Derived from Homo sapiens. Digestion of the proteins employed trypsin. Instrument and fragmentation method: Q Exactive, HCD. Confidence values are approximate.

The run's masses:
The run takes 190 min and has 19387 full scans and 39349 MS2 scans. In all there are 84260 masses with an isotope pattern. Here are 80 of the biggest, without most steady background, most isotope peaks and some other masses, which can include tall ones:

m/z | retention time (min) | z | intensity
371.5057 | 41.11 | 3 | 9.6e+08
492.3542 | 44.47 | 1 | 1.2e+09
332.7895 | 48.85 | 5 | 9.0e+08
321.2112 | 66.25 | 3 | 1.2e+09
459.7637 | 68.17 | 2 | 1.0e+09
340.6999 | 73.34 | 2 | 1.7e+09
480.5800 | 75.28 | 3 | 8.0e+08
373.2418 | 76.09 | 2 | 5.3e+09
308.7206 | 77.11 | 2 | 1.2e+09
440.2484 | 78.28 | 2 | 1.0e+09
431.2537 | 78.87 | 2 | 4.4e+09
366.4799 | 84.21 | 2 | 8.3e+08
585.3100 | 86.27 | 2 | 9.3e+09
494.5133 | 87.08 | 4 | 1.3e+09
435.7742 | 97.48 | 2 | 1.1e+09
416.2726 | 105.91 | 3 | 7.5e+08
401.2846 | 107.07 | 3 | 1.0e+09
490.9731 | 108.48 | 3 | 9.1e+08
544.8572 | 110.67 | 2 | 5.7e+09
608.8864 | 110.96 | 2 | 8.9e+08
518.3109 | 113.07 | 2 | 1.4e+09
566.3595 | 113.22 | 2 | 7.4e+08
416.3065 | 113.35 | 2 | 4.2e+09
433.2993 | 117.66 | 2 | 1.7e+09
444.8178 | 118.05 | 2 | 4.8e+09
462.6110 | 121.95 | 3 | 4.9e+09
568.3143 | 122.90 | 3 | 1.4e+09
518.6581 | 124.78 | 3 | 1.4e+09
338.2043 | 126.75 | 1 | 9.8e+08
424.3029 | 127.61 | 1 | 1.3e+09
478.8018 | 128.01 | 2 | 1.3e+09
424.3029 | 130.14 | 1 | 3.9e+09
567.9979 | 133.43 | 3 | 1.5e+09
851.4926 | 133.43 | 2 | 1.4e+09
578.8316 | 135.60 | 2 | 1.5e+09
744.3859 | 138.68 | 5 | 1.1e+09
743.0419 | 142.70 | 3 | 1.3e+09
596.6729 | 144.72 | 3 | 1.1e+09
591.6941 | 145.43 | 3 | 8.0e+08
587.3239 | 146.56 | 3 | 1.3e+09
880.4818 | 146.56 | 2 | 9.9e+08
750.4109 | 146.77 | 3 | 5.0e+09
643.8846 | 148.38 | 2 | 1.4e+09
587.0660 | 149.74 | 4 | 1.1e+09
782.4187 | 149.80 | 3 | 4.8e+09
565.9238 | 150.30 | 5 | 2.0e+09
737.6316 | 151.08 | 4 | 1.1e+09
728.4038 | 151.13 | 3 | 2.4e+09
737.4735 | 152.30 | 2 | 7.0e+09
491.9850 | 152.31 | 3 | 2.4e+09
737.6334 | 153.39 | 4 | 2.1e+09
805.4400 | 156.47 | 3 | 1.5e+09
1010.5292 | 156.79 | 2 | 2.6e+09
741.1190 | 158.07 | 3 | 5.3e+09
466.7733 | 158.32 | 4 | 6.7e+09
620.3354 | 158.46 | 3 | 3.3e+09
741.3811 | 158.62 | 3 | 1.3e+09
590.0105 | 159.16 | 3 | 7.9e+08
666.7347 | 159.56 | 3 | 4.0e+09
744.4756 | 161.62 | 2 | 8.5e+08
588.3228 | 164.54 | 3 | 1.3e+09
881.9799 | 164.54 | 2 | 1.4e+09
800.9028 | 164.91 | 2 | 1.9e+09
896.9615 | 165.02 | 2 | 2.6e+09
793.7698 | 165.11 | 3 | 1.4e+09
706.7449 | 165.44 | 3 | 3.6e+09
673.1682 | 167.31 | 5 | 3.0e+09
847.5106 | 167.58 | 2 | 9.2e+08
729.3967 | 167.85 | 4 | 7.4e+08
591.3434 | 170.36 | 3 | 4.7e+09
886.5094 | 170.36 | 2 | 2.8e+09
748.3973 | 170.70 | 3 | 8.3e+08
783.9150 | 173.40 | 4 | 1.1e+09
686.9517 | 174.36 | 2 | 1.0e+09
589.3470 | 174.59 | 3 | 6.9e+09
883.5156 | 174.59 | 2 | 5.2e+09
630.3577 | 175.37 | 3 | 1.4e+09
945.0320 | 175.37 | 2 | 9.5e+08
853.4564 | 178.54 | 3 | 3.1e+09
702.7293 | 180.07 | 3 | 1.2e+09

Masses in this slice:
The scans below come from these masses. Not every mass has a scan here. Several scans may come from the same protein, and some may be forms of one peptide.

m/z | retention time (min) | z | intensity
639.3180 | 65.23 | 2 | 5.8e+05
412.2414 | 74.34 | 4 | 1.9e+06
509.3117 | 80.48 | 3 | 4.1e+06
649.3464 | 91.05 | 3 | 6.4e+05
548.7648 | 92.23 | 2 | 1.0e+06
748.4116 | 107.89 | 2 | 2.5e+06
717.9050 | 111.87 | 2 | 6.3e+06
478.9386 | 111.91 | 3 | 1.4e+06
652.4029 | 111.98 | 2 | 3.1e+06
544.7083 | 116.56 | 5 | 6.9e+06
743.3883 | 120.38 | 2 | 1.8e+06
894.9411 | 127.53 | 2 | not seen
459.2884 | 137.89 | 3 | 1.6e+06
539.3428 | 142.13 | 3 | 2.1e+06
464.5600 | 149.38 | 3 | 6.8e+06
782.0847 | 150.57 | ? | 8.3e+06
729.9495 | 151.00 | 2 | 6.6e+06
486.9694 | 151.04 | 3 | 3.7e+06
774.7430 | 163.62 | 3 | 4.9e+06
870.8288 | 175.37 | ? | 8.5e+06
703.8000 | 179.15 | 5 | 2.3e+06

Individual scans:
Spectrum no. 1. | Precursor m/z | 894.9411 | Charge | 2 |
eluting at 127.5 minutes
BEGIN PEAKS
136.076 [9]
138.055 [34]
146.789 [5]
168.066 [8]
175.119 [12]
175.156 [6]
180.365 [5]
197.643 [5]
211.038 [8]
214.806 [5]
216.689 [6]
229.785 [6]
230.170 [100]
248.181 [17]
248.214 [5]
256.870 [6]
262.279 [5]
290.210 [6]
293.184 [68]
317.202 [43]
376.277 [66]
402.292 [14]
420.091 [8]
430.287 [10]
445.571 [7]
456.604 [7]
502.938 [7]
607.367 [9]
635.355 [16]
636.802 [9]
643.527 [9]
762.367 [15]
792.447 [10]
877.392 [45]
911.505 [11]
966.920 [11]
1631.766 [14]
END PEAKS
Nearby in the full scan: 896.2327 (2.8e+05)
Peak labels:
376.28  y1+
635.36  y4+
911.51  y6+
317.20  b1+
430.29  b2+
762.37  b5+
877.39  b6+
402.29  a2+
136.08  Imm-Y
230.17  intact tag
Sequence: [+229.1629]-SIGC[+57.0215]DDYLGSDK[+229.1629] via the M+1 peak
Certainty: very likely, 90%

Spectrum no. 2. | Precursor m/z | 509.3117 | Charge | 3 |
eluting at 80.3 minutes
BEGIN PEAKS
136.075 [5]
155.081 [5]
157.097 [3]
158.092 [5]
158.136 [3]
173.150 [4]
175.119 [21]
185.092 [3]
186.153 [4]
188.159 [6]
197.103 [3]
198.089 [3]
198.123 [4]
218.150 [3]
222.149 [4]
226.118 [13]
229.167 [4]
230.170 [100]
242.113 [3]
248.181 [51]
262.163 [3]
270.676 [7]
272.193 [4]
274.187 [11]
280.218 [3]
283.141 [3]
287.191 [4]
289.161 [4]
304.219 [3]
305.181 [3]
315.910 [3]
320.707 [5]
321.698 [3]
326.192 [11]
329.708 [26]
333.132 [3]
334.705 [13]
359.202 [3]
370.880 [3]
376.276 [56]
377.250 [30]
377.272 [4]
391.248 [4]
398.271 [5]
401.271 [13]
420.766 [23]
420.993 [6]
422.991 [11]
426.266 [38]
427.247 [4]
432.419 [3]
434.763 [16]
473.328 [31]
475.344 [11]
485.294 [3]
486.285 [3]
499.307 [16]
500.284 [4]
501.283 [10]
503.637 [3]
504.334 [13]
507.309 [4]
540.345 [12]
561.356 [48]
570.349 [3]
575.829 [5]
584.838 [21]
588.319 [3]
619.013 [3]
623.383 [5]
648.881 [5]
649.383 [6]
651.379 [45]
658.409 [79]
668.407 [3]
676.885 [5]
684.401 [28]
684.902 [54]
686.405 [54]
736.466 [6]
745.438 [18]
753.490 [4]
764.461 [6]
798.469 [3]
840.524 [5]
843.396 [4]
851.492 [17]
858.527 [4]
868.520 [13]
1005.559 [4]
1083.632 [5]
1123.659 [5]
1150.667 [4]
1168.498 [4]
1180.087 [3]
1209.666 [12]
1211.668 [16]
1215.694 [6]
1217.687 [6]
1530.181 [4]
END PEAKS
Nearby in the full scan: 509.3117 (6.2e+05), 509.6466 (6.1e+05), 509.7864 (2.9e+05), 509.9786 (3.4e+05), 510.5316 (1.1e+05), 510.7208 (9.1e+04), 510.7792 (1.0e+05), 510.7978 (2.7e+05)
Peak labels:
376.28  y1+
504.33  y2+
561.36  y3+
658.41  y4+
329.71  y4++
745.44  y5+
858.53  y6+
1083.63  y8+
287.19  b1+
222.15  b2++
540.35  b3+
270.68  b3++
668.41  b4+
334.71  b4++
391.25  b5++
868.52  b6+
434.76  b6++
1150.67  b9+
575.83  b9++
840.52  y6-H2O+
420.77  y6-H2O++
426.27  b2-NH3+
262.16  b3-NH3++
651.38  b4-NH3+
326.19  b4-NH3++
764.46  b5-NH3+
851.49  b6-NH3+
1005.56  b8-NH3+
503.64  precursor-NH3+++
155.08  int. PG
157.10  int. SP-CO
185.09  int. SP
198.12  int. PQ-CO
226.12  int. PQ
242.11  int. SPG
283.14  int. PGQ
230.17  intact tag
Sequence: [+229.1629]-GRPQLSPGQK[+229.1629]
Certainty: near certain, 99%

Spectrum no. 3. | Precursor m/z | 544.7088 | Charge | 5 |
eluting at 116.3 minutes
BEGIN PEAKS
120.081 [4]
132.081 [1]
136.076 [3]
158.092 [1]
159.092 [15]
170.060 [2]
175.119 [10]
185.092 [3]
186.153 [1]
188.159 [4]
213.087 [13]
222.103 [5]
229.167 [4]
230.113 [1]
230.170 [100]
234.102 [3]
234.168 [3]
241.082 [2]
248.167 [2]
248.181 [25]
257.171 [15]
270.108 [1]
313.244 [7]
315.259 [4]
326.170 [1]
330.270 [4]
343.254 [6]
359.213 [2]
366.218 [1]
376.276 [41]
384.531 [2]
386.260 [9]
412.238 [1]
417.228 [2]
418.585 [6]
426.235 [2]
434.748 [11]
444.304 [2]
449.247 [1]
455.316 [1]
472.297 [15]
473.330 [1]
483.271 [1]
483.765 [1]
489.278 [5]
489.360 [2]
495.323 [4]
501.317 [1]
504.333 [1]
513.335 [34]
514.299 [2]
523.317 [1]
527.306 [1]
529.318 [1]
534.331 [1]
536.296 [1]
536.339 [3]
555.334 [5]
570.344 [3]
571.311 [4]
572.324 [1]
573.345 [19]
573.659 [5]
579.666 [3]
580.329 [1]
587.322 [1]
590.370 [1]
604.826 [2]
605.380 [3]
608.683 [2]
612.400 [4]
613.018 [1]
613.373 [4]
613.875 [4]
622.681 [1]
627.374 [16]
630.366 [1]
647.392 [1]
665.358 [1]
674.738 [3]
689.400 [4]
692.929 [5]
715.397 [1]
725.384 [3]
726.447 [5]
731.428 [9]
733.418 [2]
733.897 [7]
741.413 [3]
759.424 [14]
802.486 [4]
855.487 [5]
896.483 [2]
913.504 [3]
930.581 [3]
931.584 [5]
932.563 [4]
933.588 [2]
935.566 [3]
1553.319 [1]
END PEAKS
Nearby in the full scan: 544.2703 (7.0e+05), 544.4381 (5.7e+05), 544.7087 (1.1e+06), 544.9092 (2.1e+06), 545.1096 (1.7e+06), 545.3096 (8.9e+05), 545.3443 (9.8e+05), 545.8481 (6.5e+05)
Peak labels:
376.28  y1+
513.34  y2+
257.17  y2++
612.40  y3+
726.45  y4+
855.49  y5+
571.31  y8++
733.90  y11++
608.68  y12+++
343.25  b1+
472.30  b2+
573.35  b3+
759.42  b4+
896.48  b5+
627.37  b6++
418.59  b6+++
733.42  b8++
489.28  b8+++
579.67  b11+++
665.36  b13+++
495.32  y2-H2O+
483.27  y6-H2O++
483.77  y6-NH3++
725.38  y11-NH3++
555.33  b3-H2O+
741.41  b4-H2O+
315.26  a1+
444.30  a2+
731.43  a4+
185.09  int. PD-CO
213.09  int. PD
230.11  int. TQ
326.17  int. PDL
455.32  int. K[+229.1629]P
570.34  int. K[+229.1629]PD
159.09  Imm-W
230.17  intact tag
Sequence: [+229.1629]-IETWHK[+229.1629]PDLGTQENVHK[+229.1629]
Certainty: near certain, 99%

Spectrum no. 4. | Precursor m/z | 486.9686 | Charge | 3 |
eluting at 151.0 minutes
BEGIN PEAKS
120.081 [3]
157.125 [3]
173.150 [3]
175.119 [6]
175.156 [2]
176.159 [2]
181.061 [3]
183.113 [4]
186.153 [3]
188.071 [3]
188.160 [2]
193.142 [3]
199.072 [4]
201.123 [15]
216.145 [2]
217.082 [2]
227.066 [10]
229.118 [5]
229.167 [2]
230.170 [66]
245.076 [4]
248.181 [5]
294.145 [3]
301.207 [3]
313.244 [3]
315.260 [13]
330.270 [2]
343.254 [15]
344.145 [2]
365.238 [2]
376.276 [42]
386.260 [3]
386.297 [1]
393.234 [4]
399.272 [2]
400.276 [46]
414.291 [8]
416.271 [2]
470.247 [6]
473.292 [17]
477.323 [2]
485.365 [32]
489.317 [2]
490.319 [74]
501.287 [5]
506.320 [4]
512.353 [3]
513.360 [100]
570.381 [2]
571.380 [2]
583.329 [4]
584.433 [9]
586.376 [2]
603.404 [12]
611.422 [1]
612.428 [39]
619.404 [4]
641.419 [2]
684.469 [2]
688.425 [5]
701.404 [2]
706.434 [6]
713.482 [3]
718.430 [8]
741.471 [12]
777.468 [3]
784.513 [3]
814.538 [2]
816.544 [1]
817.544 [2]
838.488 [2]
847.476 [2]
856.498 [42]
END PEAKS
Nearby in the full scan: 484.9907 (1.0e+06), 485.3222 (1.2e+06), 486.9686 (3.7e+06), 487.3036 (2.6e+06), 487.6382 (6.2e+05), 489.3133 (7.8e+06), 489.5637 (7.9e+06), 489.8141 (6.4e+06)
Peak labels:
376.28  y1+
490.32  y2+
603.40  y3+
718.43  y4+
847.48  y5+
343.25  b1+
400.28  b2+
513.36  b3+
612.43  b4+
741.47  b5+
856.50  b6+
473.29  y2-NH3+
586.38  y3-NH3+
701.40  y4-NH3+
838.49  b6-H2O+
315.26  a1+
485.37  a3+
584.43  a4+
201.12  int. VE-CO
217.08  int. ED-CO
227.07  int. ED-H2O
229.12  int. VE
245.08  int. ED
344.15  int. VED
230.17  intact tag
Sequence: [+229.1629]-IGLVEDLNK[+229.1629]
Certainty: near certain, 99%

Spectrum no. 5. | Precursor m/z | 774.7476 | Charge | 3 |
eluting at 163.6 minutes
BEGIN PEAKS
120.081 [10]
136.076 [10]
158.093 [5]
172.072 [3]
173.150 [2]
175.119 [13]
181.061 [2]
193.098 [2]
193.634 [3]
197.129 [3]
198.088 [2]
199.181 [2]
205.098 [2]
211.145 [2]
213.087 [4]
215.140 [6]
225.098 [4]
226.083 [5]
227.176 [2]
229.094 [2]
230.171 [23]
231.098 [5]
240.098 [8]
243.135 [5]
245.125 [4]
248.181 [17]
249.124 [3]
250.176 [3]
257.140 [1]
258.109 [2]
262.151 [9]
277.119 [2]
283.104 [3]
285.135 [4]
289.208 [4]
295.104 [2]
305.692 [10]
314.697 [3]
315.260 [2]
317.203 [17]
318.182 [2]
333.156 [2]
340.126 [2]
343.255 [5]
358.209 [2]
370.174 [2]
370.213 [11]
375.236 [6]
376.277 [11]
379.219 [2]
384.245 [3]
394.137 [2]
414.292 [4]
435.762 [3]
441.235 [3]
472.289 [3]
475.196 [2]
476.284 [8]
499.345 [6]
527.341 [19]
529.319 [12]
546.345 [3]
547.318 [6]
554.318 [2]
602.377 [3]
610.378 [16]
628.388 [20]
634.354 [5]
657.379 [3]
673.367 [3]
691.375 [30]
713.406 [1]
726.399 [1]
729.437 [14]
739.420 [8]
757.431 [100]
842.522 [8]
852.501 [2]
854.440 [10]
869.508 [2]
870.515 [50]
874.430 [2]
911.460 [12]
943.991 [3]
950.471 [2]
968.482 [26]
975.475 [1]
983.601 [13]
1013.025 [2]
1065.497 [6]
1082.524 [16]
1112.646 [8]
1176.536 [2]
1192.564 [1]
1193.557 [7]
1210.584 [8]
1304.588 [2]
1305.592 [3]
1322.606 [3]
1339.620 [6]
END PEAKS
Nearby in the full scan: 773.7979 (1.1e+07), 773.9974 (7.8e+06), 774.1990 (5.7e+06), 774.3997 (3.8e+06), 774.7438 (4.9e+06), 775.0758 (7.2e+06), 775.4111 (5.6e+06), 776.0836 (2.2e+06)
Peak labels:
175.12  y1+
262.15  y2+
375.24  y3+
476.28  y4+
547.32  y5+
634.35  y6+
691.38  y7+
854.44  y8+
911.46  y9+
968.48  y10+
1082.52  y11+
1210.58  y12+
1339.62  y13+
317.20  b1+
527.34  b3+
628.39  b4+
757.43  b5+
870.52  b6+
983.60  b7+
1112.65  b8+
158.09  y1-NH3+
245.13  y2-NH3+
358.21  y3-NH3+
673.37  y7-H2O+
950.47  y10-H2O+
1065.50  y11-NH3+
1192.56  y12-H2O+
1193.56  y12-NH3+
1322.61  y13-NH3+
610.38  b4-H2O+
739.42  b5-H2O+
852.50  b6-H2O+
289.21  a1+
499.35  a3+
729.44  a5+
842.52  a6+
172.07  int. NG
197.13  int. IT-H2O
199.18  int. LL-CO
211.15  int. PI
213.09  int. TE-H2O
215.14  int. IT
227.18  int. LL
229.09  int. NGG
231.10  int. TE
240.10  int. EQ-H2O
243.14  int. EL
258.11  int. EQ
441.24  int. PITE
554.32  int. PITEL
136.08  Imm-Y
230.17  intact tag
Sequence: [+229.1629]-SPITELLEQNGGYGSATLSR
Certainty: very likely, 90%

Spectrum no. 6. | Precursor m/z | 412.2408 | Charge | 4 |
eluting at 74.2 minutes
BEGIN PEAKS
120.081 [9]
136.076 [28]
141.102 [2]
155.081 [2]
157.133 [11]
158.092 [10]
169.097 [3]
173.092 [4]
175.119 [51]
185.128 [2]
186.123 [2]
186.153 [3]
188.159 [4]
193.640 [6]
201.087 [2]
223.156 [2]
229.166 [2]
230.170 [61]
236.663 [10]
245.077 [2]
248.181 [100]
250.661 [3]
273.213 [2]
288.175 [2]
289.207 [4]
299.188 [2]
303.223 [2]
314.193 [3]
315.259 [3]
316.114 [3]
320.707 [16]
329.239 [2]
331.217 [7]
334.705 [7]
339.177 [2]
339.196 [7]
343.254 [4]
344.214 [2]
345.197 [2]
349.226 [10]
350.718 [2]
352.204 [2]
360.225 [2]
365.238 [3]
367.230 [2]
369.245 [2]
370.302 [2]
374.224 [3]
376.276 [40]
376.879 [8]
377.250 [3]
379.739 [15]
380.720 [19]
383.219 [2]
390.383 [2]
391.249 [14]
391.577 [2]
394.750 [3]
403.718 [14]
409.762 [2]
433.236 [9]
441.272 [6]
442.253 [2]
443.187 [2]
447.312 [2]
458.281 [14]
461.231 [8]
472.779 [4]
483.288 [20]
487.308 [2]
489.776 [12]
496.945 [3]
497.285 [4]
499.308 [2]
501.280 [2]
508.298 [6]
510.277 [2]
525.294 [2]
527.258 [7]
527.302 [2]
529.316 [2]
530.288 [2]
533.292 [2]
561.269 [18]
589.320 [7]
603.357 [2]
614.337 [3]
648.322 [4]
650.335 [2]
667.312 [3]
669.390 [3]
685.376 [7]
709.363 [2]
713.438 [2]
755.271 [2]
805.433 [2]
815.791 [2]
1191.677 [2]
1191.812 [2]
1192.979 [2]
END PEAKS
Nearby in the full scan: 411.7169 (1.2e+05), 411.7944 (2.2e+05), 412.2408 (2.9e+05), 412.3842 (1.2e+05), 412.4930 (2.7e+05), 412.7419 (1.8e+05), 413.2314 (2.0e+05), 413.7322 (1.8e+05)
Peak labels:
175.12  y1+
331.22  y2+
433.24  y7++
489.78  y8++
525.29  y9++
193.64  b1++
250.66  b2++
299.19  b3++
334.71  b4++
391.25  b5++
472.78  b6++
508.30  b7++
158.09  y1-NH3+
314.19  y2-NH3+
527.30  y4-NH3+
614.34  y5-NH3+
685.38  y6-NH3+
483.29  b2-NH3+
136.08  Imm-Y
230.17  intact tag
Sequence: [+229.1629]-RNPALYASNVRR
Certainty: near certain, 99%

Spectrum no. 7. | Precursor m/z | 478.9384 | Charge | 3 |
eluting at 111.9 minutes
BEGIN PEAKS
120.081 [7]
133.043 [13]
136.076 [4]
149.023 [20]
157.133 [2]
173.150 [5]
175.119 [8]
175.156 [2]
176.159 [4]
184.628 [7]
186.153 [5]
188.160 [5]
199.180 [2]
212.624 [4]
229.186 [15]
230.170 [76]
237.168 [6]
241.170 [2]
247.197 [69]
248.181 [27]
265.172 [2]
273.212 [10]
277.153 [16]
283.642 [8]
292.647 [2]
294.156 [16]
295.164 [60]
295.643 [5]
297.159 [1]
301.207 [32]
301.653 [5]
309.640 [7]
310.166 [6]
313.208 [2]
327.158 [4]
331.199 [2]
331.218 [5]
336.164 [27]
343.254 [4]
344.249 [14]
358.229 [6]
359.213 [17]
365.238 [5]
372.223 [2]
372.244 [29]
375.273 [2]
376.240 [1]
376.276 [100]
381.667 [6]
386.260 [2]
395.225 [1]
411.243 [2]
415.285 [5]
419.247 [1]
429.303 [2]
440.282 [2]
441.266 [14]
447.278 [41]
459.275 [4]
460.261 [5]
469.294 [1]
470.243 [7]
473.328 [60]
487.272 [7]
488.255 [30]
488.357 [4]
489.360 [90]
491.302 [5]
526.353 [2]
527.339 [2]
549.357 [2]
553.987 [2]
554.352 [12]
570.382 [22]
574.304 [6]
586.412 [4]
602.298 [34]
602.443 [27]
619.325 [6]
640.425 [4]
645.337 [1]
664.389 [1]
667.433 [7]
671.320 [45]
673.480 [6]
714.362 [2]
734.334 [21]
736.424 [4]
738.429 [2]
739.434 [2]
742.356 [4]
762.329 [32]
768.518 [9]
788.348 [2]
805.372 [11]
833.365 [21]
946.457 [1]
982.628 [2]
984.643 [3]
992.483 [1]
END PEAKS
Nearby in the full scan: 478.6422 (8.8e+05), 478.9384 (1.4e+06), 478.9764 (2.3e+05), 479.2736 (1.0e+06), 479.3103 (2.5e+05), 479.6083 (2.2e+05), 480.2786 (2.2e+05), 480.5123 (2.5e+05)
Peak labels:
376.28  y1+
489.36  y2+
602.44  y3+
673.48  y4+
359.21  b1+
488.26  b2+
602.30  b3+
762.33  b4+
833.37  b5+
946.46  b6+
470.24  b2-H2O+
331.22  a1+
460.26  a2+
574.30  a3+
734.33  a4+
805.37  a5+
133.04  Imm-C(cam)
230.17  intact tag
Sequence: [+229.1629]-EENC[+57.0215]AILK[+229.1629]
Certainty: near certain, 99%

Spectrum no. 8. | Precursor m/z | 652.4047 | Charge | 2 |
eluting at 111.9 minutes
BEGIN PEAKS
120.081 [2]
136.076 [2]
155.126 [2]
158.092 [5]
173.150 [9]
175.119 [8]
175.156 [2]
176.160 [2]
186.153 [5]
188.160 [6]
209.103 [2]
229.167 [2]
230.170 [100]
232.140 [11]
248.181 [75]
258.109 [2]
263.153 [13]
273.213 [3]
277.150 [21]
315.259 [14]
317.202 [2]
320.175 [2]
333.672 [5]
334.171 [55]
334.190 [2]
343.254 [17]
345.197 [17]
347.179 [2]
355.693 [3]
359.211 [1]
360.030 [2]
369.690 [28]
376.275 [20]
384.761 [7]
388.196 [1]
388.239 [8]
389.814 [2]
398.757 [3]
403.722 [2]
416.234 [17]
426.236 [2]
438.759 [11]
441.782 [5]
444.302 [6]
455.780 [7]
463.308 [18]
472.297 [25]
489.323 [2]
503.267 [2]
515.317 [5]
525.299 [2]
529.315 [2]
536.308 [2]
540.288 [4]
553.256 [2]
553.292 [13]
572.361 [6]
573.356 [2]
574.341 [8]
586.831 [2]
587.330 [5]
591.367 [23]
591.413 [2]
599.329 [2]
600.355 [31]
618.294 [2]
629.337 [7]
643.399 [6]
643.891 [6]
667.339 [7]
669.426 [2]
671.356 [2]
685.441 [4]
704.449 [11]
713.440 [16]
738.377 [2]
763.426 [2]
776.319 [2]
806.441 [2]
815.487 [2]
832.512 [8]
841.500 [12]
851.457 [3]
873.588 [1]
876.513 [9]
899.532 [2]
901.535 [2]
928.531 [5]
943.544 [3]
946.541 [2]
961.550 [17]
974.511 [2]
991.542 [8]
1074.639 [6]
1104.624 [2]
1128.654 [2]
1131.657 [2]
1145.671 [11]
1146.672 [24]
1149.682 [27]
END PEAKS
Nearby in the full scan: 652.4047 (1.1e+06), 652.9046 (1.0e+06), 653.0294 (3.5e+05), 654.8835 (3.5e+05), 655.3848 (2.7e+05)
Peak labels:
376.28  y1+
463.31  y2+
591.37  y3+
704.45  y4+
832.51  y5+
961.55  y6+
343.25  b1+
472.30  b2+
600.36  b3+
713.44  b4+
841.50  b5+
928.53  b6+
573.36  y3-H2O+
574.34  y3-NH3+
815.49  y5-NH3+
943.54  y6-H2O+
315.26  a1+
444.30  a2+
572.36  a3+
685.44  a4+
643.40  precursor-H2O++
643.89  precursor-NH3++
230.17  intact tag
Sequence: [+229.1629]-LEQIQSK[+229.1629]
Certainty: near certain, 99%

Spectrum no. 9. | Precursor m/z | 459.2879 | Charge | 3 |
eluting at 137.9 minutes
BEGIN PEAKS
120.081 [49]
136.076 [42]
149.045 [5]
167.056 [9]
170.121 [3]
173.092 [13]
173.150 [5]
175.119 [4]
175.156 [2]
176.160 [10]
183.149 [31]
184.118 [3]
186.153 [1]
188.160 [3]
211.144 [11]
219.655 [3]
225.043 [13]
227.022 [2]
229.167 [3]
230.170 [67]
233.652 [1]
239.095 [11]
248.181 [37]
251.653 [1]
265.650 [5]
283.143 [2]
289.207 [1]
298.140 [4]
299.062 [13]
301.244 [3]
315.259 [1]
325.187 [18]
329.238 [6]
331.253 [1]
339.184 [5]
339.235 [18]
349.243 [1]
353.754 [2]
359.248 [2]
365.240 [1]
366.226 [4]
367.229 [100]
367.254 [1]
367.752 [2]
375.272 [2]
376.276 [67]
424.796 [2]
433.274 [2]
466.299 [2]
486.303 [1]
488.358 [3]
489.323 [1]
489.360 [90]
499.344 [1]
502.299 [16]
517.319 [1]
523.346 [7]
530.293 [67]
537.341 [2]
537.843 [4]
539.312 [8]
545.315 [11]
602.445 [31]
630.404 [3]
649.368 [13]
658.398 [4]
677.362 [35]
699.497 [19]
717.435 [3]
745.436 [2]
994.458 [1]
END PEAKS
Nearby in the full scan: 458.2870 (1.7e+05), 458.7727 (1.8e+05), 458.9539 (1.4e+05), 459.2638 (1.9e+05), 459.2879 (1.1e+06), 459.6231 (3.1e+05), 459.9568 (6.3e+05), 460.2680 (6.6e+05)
Peak labels:
376.28  y1+
489.36  y2+
602.45  y3+
699.50  y4+
367.23  b1+
184.12  b1++
530.29  b2+
265.65  b2++
677.36  b3+
339.18  b3++
359.25  y1-NH3+
339.24  a1+
502.30  a2+
649.37  a3+
183.15  int. PL-CO
211.14  int. PL
120.08  Imm-F
136.08  Imm-Y
230.17  intact tag
Sequence: [+229.1629]-HYFPLLK[+229.1629]
Certainty: near certain, 98%

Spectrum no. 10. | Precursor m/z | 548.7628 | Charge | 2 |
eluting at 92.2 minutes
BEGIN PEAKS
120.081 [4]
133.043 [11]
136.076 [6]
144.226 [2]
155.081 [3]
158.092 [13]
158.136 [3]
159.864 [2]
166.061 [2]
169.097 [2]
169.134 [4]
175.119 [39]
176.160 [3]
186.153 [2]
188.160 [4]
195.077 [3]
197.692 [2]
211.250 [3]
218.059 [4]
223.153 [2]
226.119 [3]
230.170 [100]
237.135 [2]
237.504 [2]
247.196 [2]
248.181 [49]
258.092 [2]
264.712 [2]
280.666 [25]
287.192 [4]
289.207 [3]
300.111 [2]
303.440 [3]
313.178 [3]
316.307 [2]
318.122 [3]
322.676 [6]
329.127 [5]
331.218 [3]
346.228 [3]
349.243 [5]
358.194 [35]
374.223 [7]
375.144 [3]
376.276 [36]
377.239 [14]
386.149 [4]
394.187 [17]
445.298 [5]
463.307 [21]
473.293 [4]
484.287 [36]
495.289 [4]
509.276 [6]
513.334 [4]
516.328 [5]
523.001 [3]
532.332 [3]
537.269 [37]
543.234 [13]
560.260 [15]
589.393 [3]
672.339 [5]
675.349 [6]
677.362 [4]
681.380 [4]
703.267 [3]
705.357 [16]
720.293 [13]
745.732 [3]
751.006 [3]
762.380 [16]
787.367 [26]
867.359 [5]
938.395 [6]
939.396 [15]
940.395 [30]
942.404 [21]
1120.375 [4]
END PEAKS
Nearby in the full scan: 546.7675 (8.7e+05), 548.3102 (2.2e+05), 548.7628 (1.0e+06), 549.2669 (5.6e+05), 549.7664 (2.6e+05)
Peak labels:
175.12  y1+
560.26  y5+
720.29  y6+
377.24  b1+
537.27  b2+
705.36  b4+
762.38  b5+
158.09  y1-NH3+
318.12  y2-NH3+
375.14  y3-NH3+
543.23  y5-NH3+
703.27  y6-NH3+
349.24  a1+
509.28  a2+
677.36  a4+
226.12  int. PAG
329.13  int. C[+57.0215]PA
386.15  int. C[+57.0215]PAG
120.08  Imm-F
133.04  Imm-C(cam)
230.17  intact tag
Sequence: [+229.1629]-FC[+57.0215]PAGC[+57.0215]R
Certainty: near certain, 98%

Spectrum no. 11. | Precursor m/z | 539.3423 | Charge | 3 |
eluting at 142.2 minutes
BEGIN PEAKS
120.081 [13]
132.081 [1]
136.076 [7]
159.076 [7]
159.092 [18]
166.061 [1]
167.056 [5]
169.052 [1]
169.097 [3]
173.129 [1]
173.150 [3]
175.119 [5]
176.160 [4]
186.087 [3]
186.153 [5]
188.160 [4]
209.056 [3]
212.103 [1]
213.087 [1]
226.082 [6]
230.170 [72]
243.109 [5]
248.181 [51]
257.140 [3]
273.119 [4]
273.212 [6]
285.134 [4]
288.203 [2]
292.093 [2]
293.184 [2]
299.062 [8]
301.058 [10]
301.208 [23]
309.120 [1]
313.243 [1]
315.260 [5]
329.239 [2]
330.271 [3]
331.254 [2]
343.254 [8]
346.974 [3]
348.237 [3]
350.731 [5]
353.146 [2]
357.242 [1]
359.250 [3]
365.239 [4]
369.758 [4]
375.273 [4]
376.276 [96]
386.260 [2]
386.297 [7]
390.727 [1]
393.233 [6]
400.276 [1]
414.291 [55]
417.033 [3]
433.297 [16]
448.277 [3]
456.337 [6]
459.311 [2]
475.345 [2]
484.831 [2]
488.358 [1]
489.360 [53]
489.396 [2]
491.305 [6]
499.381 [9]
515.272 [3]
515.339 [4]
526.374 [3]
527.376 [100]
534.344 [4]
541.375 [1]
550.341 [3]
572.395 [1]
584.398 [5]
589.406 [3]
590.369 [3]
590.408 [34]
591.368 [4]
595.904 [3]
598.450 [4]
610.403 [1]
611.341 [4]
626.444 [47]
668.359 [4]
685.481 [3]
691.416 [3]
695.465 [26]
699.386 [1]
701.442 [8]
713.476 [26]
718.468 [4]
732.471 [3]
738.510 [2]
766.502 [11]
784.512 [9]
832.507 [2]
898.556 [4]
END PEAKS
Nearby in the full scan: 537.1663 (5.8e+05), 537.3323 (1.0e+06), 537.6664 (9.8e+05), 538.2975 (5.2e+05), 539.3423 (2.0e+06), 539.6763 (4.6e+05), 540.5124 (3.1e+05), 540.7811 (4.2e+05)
Peak labels:
376.28  y1+
489.36  y2+
590.41  y3+
718.47  y4+
832.51  y5+
301.21  b1+
414.29  b2+
527.38  b3+
626.44  b4+
713.48  b5+
784.51  b6+
898.56  b7+
359.25  y1-NH3+
572.40  y3-H2O+
701.44  y4-NH3+
350.73  y4-H2O++
695.47  b5-H2O+
766.50  b6-H2O+
273.21  a1+
386.30  a2+
499.38  a3+
598.45  a4+
685.48  a5+
159.08  int. SA
186.09  int. AN
243.11  int. NQ
273.12  int. SAN
230.17  intact tag
Sequence: [+229.1629]-ALLVSANQTLK[+229.1629]
Certainty: near certain, 99%

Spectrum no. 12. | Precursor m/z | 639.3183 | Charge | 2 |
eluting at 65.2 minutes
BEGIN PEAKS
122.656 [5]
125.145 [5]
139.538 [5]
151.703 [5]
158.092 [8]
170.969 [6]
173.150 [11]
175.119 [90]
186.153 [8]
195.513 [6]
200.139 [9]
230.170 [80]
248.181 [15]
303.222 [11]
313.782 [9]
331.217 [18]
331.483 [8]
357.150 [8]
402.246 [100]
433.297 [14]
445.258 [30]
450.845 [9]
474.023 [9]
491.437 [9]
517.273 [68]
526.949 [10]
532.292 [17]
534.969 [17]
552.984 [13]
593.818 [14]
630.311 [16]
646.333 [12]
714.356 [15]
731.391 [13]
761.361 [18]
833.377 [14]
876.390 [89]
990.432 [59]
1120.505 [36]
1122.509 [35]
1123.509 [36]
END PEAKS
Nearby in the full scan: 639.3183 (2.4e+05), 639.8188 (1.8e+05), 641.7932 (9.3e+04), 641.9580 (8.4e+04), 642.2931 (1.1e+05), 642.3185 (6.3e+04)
Peak labels:
175.12  y1+
402.25  y3+
517.27  y4+
833.38  y7+
331.22  b1+
445.26  b2+
532.29  b3+
646.33  b4+
761.36  b5+
876.39  b6+
990.43  b7+
158.09  y1-NH3+
303.22  a1+
630.31  precursor-H2O++
230.17  intact tag
Sequence: [+229.1629]-TNSNDDNIR
Certainty: near certain, 99%

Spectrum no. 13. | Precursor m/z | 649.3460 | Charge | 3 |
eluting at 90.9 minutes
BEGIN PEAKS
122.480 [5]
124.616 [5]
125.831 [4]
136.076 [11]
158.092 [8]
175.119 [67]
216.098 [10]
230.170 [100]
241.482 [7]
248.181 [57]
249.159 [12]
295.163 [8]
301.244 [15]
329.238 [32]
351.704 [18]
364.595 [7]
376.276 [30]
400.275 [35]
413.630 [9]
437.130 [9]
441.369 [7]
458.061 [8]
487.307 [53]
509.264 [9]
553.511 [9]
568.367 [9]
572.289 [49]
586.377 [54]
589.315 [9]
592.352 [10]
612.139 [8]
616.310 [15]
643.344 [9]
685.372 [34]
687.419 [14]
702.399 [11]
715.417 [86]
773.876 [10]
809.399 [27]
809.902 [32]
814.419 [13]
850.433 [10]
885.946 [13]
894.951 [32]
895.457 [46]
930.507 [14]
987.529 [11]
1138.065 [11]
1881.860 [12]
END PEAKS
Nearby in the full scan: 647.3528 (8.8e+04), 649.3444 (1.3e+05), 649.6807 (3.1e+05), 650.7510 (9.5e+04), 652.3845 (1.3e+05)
Peak labels:
175.12  y1+
589.32  y5+
295.16  y5++
702.40  y6+
351.70  y6++
616.31  y11++
773.88  y14++
809.40  y15++
329.24  b1+
400.28  b2+
487.31  b3+
586.38  b4+
715.42  b5+
930.51  b7+
987.53  b8+
158.09  y1-NH3+
572.29  y5-NH3+
685.37  y6-NH3+
814.42  y7-NH3+
568.37  b4-H2O+
301.24  a1+
687.42  a5+
643.34  precursor-H2O+++
216.10  int. SQ
230.17  intact tag
809.90  y15++ iso1
Sequence: [+229.1629]-VASVESQGQEISGNRR
Certainty: near certain, 99%

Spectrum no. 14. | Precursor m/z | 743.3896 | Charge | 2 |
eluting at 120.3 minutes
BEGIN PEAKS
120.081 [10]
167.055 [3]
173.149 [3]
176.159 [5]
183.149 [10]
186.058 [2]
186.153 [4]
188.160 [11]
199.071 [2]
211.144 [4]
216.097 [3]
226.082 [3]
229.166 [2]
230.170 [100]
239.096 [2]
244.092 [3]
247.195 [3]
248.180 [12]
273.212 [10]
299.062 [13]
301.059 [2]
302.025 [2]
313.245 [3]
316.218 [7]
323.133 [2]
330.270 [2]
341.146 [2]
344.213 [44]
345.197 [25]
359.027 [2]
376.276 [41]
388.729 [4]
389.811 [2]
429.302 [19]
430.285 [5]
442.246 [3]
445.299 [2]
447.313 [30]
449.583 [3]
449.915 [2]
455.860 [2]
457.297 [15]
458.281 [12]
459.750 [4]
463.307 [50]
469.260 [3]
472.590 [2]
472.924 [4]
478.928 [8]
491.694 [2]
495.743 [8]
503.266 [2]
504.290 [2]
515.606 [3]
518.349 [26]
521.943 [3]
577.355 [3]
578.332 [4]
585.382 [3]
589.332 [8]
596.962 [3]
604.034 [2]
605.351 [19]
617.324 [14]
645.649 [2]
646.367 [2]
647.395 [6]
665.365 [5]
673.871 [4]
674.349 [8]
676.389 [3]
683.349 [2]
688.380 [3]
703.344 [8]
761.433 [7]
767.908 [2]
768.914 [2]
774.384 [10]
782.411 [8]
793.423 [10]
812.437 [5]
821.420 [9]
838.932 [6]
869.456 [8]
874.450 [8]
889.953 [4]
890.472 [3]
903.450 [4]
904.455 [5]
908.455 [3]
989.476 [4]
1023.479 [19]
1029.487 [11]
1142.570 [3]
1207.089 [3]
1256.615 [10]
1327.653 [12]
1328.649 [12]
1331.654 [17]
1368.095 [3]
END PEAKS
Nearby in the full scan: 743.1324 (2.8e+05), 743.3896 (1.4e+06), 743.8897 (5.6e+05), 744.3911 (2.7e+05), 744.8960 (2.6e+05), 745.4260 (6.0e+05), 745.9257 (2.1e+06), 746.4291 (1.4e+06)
Peak labels:
376.28  y1+
463.31  y2+
578.33  y3+
665.37  y4+
812.44  y5+
869.46  y6+
1029.49  y7+
1142.57  y8+
344.21  b1+
457.30  b2+
617.32  b3+
674.35  b4+
821.42  b5+
908.46  b6+
1023.48  b7+
445.30  y2-H2O+
316.22  a1+
429.30  a2+
589.33  a3+
793.42  a5+
120.08  Imm-F
230.17  intact tag
Sequence: [+229.1629]-NLC[+57.0215]GFSDSK[+229.1629]
Certainty: near certain, 99%

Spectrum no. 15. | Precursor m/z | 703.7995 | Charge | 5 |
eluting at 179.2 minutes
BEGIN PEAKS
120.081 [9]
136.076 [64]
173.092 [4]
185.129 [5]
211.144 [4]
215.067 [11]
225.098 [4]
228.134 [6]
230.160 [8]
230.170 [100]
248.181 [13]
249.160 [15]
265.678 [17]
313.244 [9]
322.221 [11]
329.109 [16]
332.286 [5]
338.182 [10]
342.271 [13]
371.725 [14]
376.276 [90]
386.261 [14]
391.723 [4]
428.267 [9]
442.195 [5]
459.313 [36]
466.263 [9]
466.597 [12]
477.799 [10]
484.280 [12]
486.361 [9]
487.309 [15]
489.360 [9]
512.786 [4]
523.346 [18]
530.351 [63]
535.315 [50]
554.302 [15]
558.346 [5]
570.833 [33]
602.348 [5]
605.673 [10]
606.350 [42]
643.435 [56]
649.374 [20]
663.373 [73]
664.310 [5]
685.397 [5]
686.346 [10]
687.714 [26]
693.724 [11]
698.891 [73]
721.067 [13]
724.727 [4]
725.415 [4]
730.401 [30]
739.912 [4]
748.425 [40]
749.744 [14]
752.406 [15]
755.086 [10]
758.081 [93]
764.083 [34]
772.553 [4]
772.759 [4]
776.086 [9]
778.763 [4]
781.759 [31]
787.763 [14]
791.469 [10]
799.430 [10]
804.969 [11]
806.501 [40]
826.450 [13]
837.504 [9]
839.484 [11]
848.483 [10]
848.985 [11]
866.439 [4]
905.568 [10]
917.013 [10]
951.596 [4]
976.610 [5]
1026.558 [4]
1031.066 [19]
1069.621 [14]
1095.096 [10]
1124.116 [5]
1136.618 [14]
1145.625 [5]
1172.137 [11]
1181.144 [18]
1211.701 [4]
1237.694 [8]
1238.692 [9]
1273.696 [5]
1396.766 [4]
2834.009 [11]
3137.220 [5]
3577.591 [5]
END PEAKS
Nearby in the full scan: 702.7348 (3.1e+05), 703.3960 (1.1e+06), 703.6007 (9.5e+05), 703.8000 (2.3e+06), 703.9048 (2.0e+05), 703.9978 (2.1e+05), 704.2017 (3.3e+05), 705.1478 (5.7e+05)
Peak labels:
376.28  y1+
371.73  b4++
428.27  b5++
477.80  b6++
1069.62  b7+
535.32  b7++
570.83  b8++
1211.70  b9+
606.35  b9++
663.37  b10++
1396.77  b11+
698.89  b11++
748.43  b12++
804.97  b13++
848.48  b14++
917.01  b15++
649.37  b16+++
1031.07  b17++
687.71  b17+++
1095.10  b18++
730.40  b18+++
1145.63  b19++
764.08  b19+++
1181.14  b20++
787.76  b20+++
459.31  y2-CH4SO+
530.35  y3-CH4SO+
643.44  y4-CH4SO+
806.50  y5-CH4SO+
905.57  y6-CH4SO+
976.61  y7-CH4SO+
725.42  b4-NH3+
739.91  b12-NH3++
839.48  b14-H2O++
1136.62  b19-H2O++
1172.14  b20-H2O++
173.09  int. TA
185.13  int. AL
225.10  int. SH
228.13  int. LN
338.18  int. ISH
136.08  Imm-Y
230.17  intact tag
848.99  b14++ iso1
Sequence: [+229.1629]-RLNEIVDAANAVISHIDQTALAVYIAM[+15.9949]K[+229.1629] via the M+1 peak
Certainty: very likely, 95%

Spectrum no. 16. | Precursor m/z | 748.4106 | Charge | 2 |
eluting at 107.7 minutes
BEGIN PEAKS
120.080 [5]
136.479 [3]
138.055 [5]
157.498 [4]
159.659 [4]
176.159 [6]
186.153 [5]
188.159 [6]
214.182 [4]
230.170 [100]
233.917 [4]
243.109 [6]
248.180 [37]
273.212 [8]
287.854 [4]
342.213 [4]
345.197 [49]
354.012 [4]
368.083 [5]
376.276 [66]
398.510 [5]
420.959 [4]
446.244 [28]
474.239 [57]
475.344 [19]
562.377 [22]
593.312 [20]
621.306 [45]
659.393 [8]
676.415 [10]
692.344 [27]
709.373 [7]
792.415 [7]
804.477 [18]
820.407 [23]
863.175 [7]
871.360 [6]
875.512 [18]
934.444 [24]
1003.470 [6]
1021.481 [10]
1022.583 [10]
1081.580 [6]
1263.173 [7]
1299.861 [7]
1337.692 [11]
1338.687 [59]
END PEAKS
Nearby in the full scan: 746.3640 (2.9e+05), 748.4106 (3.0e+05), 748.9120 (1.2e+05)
Peak labels:
376.28  y1+
475.34  y2+
562.38  y3+
676.42  y4+
804.48  y5+
875.51  y6+
1022.58  y7+
345.20  b1+
474.24  b2+
621.31  b3+
692.34  b4+
820.41  b5+
934.44  b6+
1021.48  b7+
659.39  y4-NH3+
1003.47  b7-H2O+
446.24  a2+
593.31  a3+
243.11  int. QN
120.08  Imm-F
230.17  intact tag
Sequence: [+229.1629]-DEFAQNSVK[+229.1629]
Certainty: near certain, 99%

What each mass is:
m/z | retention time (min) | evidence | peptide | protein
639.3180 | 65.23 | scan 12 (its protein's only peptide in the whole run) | [+229.1629]-TNSNDDNIR | THOC5 (rests on one peptide)
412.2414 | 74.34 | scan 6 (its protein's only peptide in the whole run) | [+229.1629]-RNPALYASNVRR | LPCAT1 (rests on one peptide)
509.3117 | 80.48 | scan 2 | [+229.1629]-GRPQLSPGQK[+229.1629] | NCF2
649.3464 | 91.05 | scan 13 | [+229.1629]-VASVESQGQEISGNRR | PDE4DIP (or a close relative)
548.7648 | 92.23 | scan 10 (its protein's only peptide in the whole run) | [+229.1629]-FC[+57.0215]PAGC[+57.0215]R | DCBLD1 (rests on one peptide)
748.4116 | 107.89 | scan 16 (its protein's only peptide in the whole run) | [+229.1629]-DEFAQNSVK[+229.1629] | MYO5B (rests on one peptide)
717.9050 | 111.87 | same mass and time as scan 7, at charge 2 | [+229.1629]-EENC[+57.0215]AILK[+229.1629] | THOP1
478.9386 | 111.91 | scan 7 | [+229.1629]-EENC[+57.0215]AILK[+229.1629] | THOP1
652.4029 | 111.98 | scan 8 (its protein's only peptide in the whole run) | [+229.1629]-LEQIQSK[+229.1629] | ATF7IP (rests on one peptide)
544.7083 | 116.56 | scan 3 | [+229.1629]-IETWHK[+229.1629]PDLGTQENVHK[+229.1629] | PITPNA
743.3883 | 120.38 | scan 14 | [+229.1629]-NLC[+57.0215]GFSDSK[+229.1629] | NIPBL
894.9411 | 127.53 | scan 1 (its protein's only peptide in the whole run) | [+229.1629]-SIGC[+57.0215]DDYLGSDK[+229.1629] via the M+1 peak | THSD4 (rests on one peptide)
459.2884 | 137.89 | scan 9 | [+229.1629]-HYFPLLK[+229.1629] | THOP1
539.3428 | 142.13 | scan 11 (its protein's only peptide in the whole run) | [+229.1629]-ALLVSANQTLK[+229.1629] | USP48 (rests on one peptide)
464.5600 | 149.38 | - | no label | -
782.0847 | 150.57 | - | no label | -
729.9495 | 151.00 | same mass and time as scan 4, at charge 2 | [+229.1629]-IGLVEDLNK[+229.1629] | NIPBL
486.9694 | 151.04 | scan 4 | [+229.1629]-IGLVEDLNK[+229.1629] | NIPBL
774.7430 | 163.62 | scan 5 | [+229.1629]-SPITELLEQNGGYGSATLSR | GAK
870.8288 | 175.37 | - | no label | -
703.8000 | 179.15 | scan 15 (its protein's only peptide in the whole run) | [+229.1629]-RLNEIVDAANAVISHIDQTALAVYIAM[+15.9949]K[+229.1629] via the M+1 peak | TPP2 (rests on one peptide)

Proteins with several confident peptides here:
- Scans 4 and 14: 2 peptides of Nipped-B-like protein (NIPBL, Q6KC79). These scans cover residues 989-997 and 2555-2563 of its 2804 residues.
- Scans 7 and 9: 2 peptides of Thimet oligopeptidase (THOP1, P52888). These scans cover residues 223-229 and 250-257 of its 689 residues.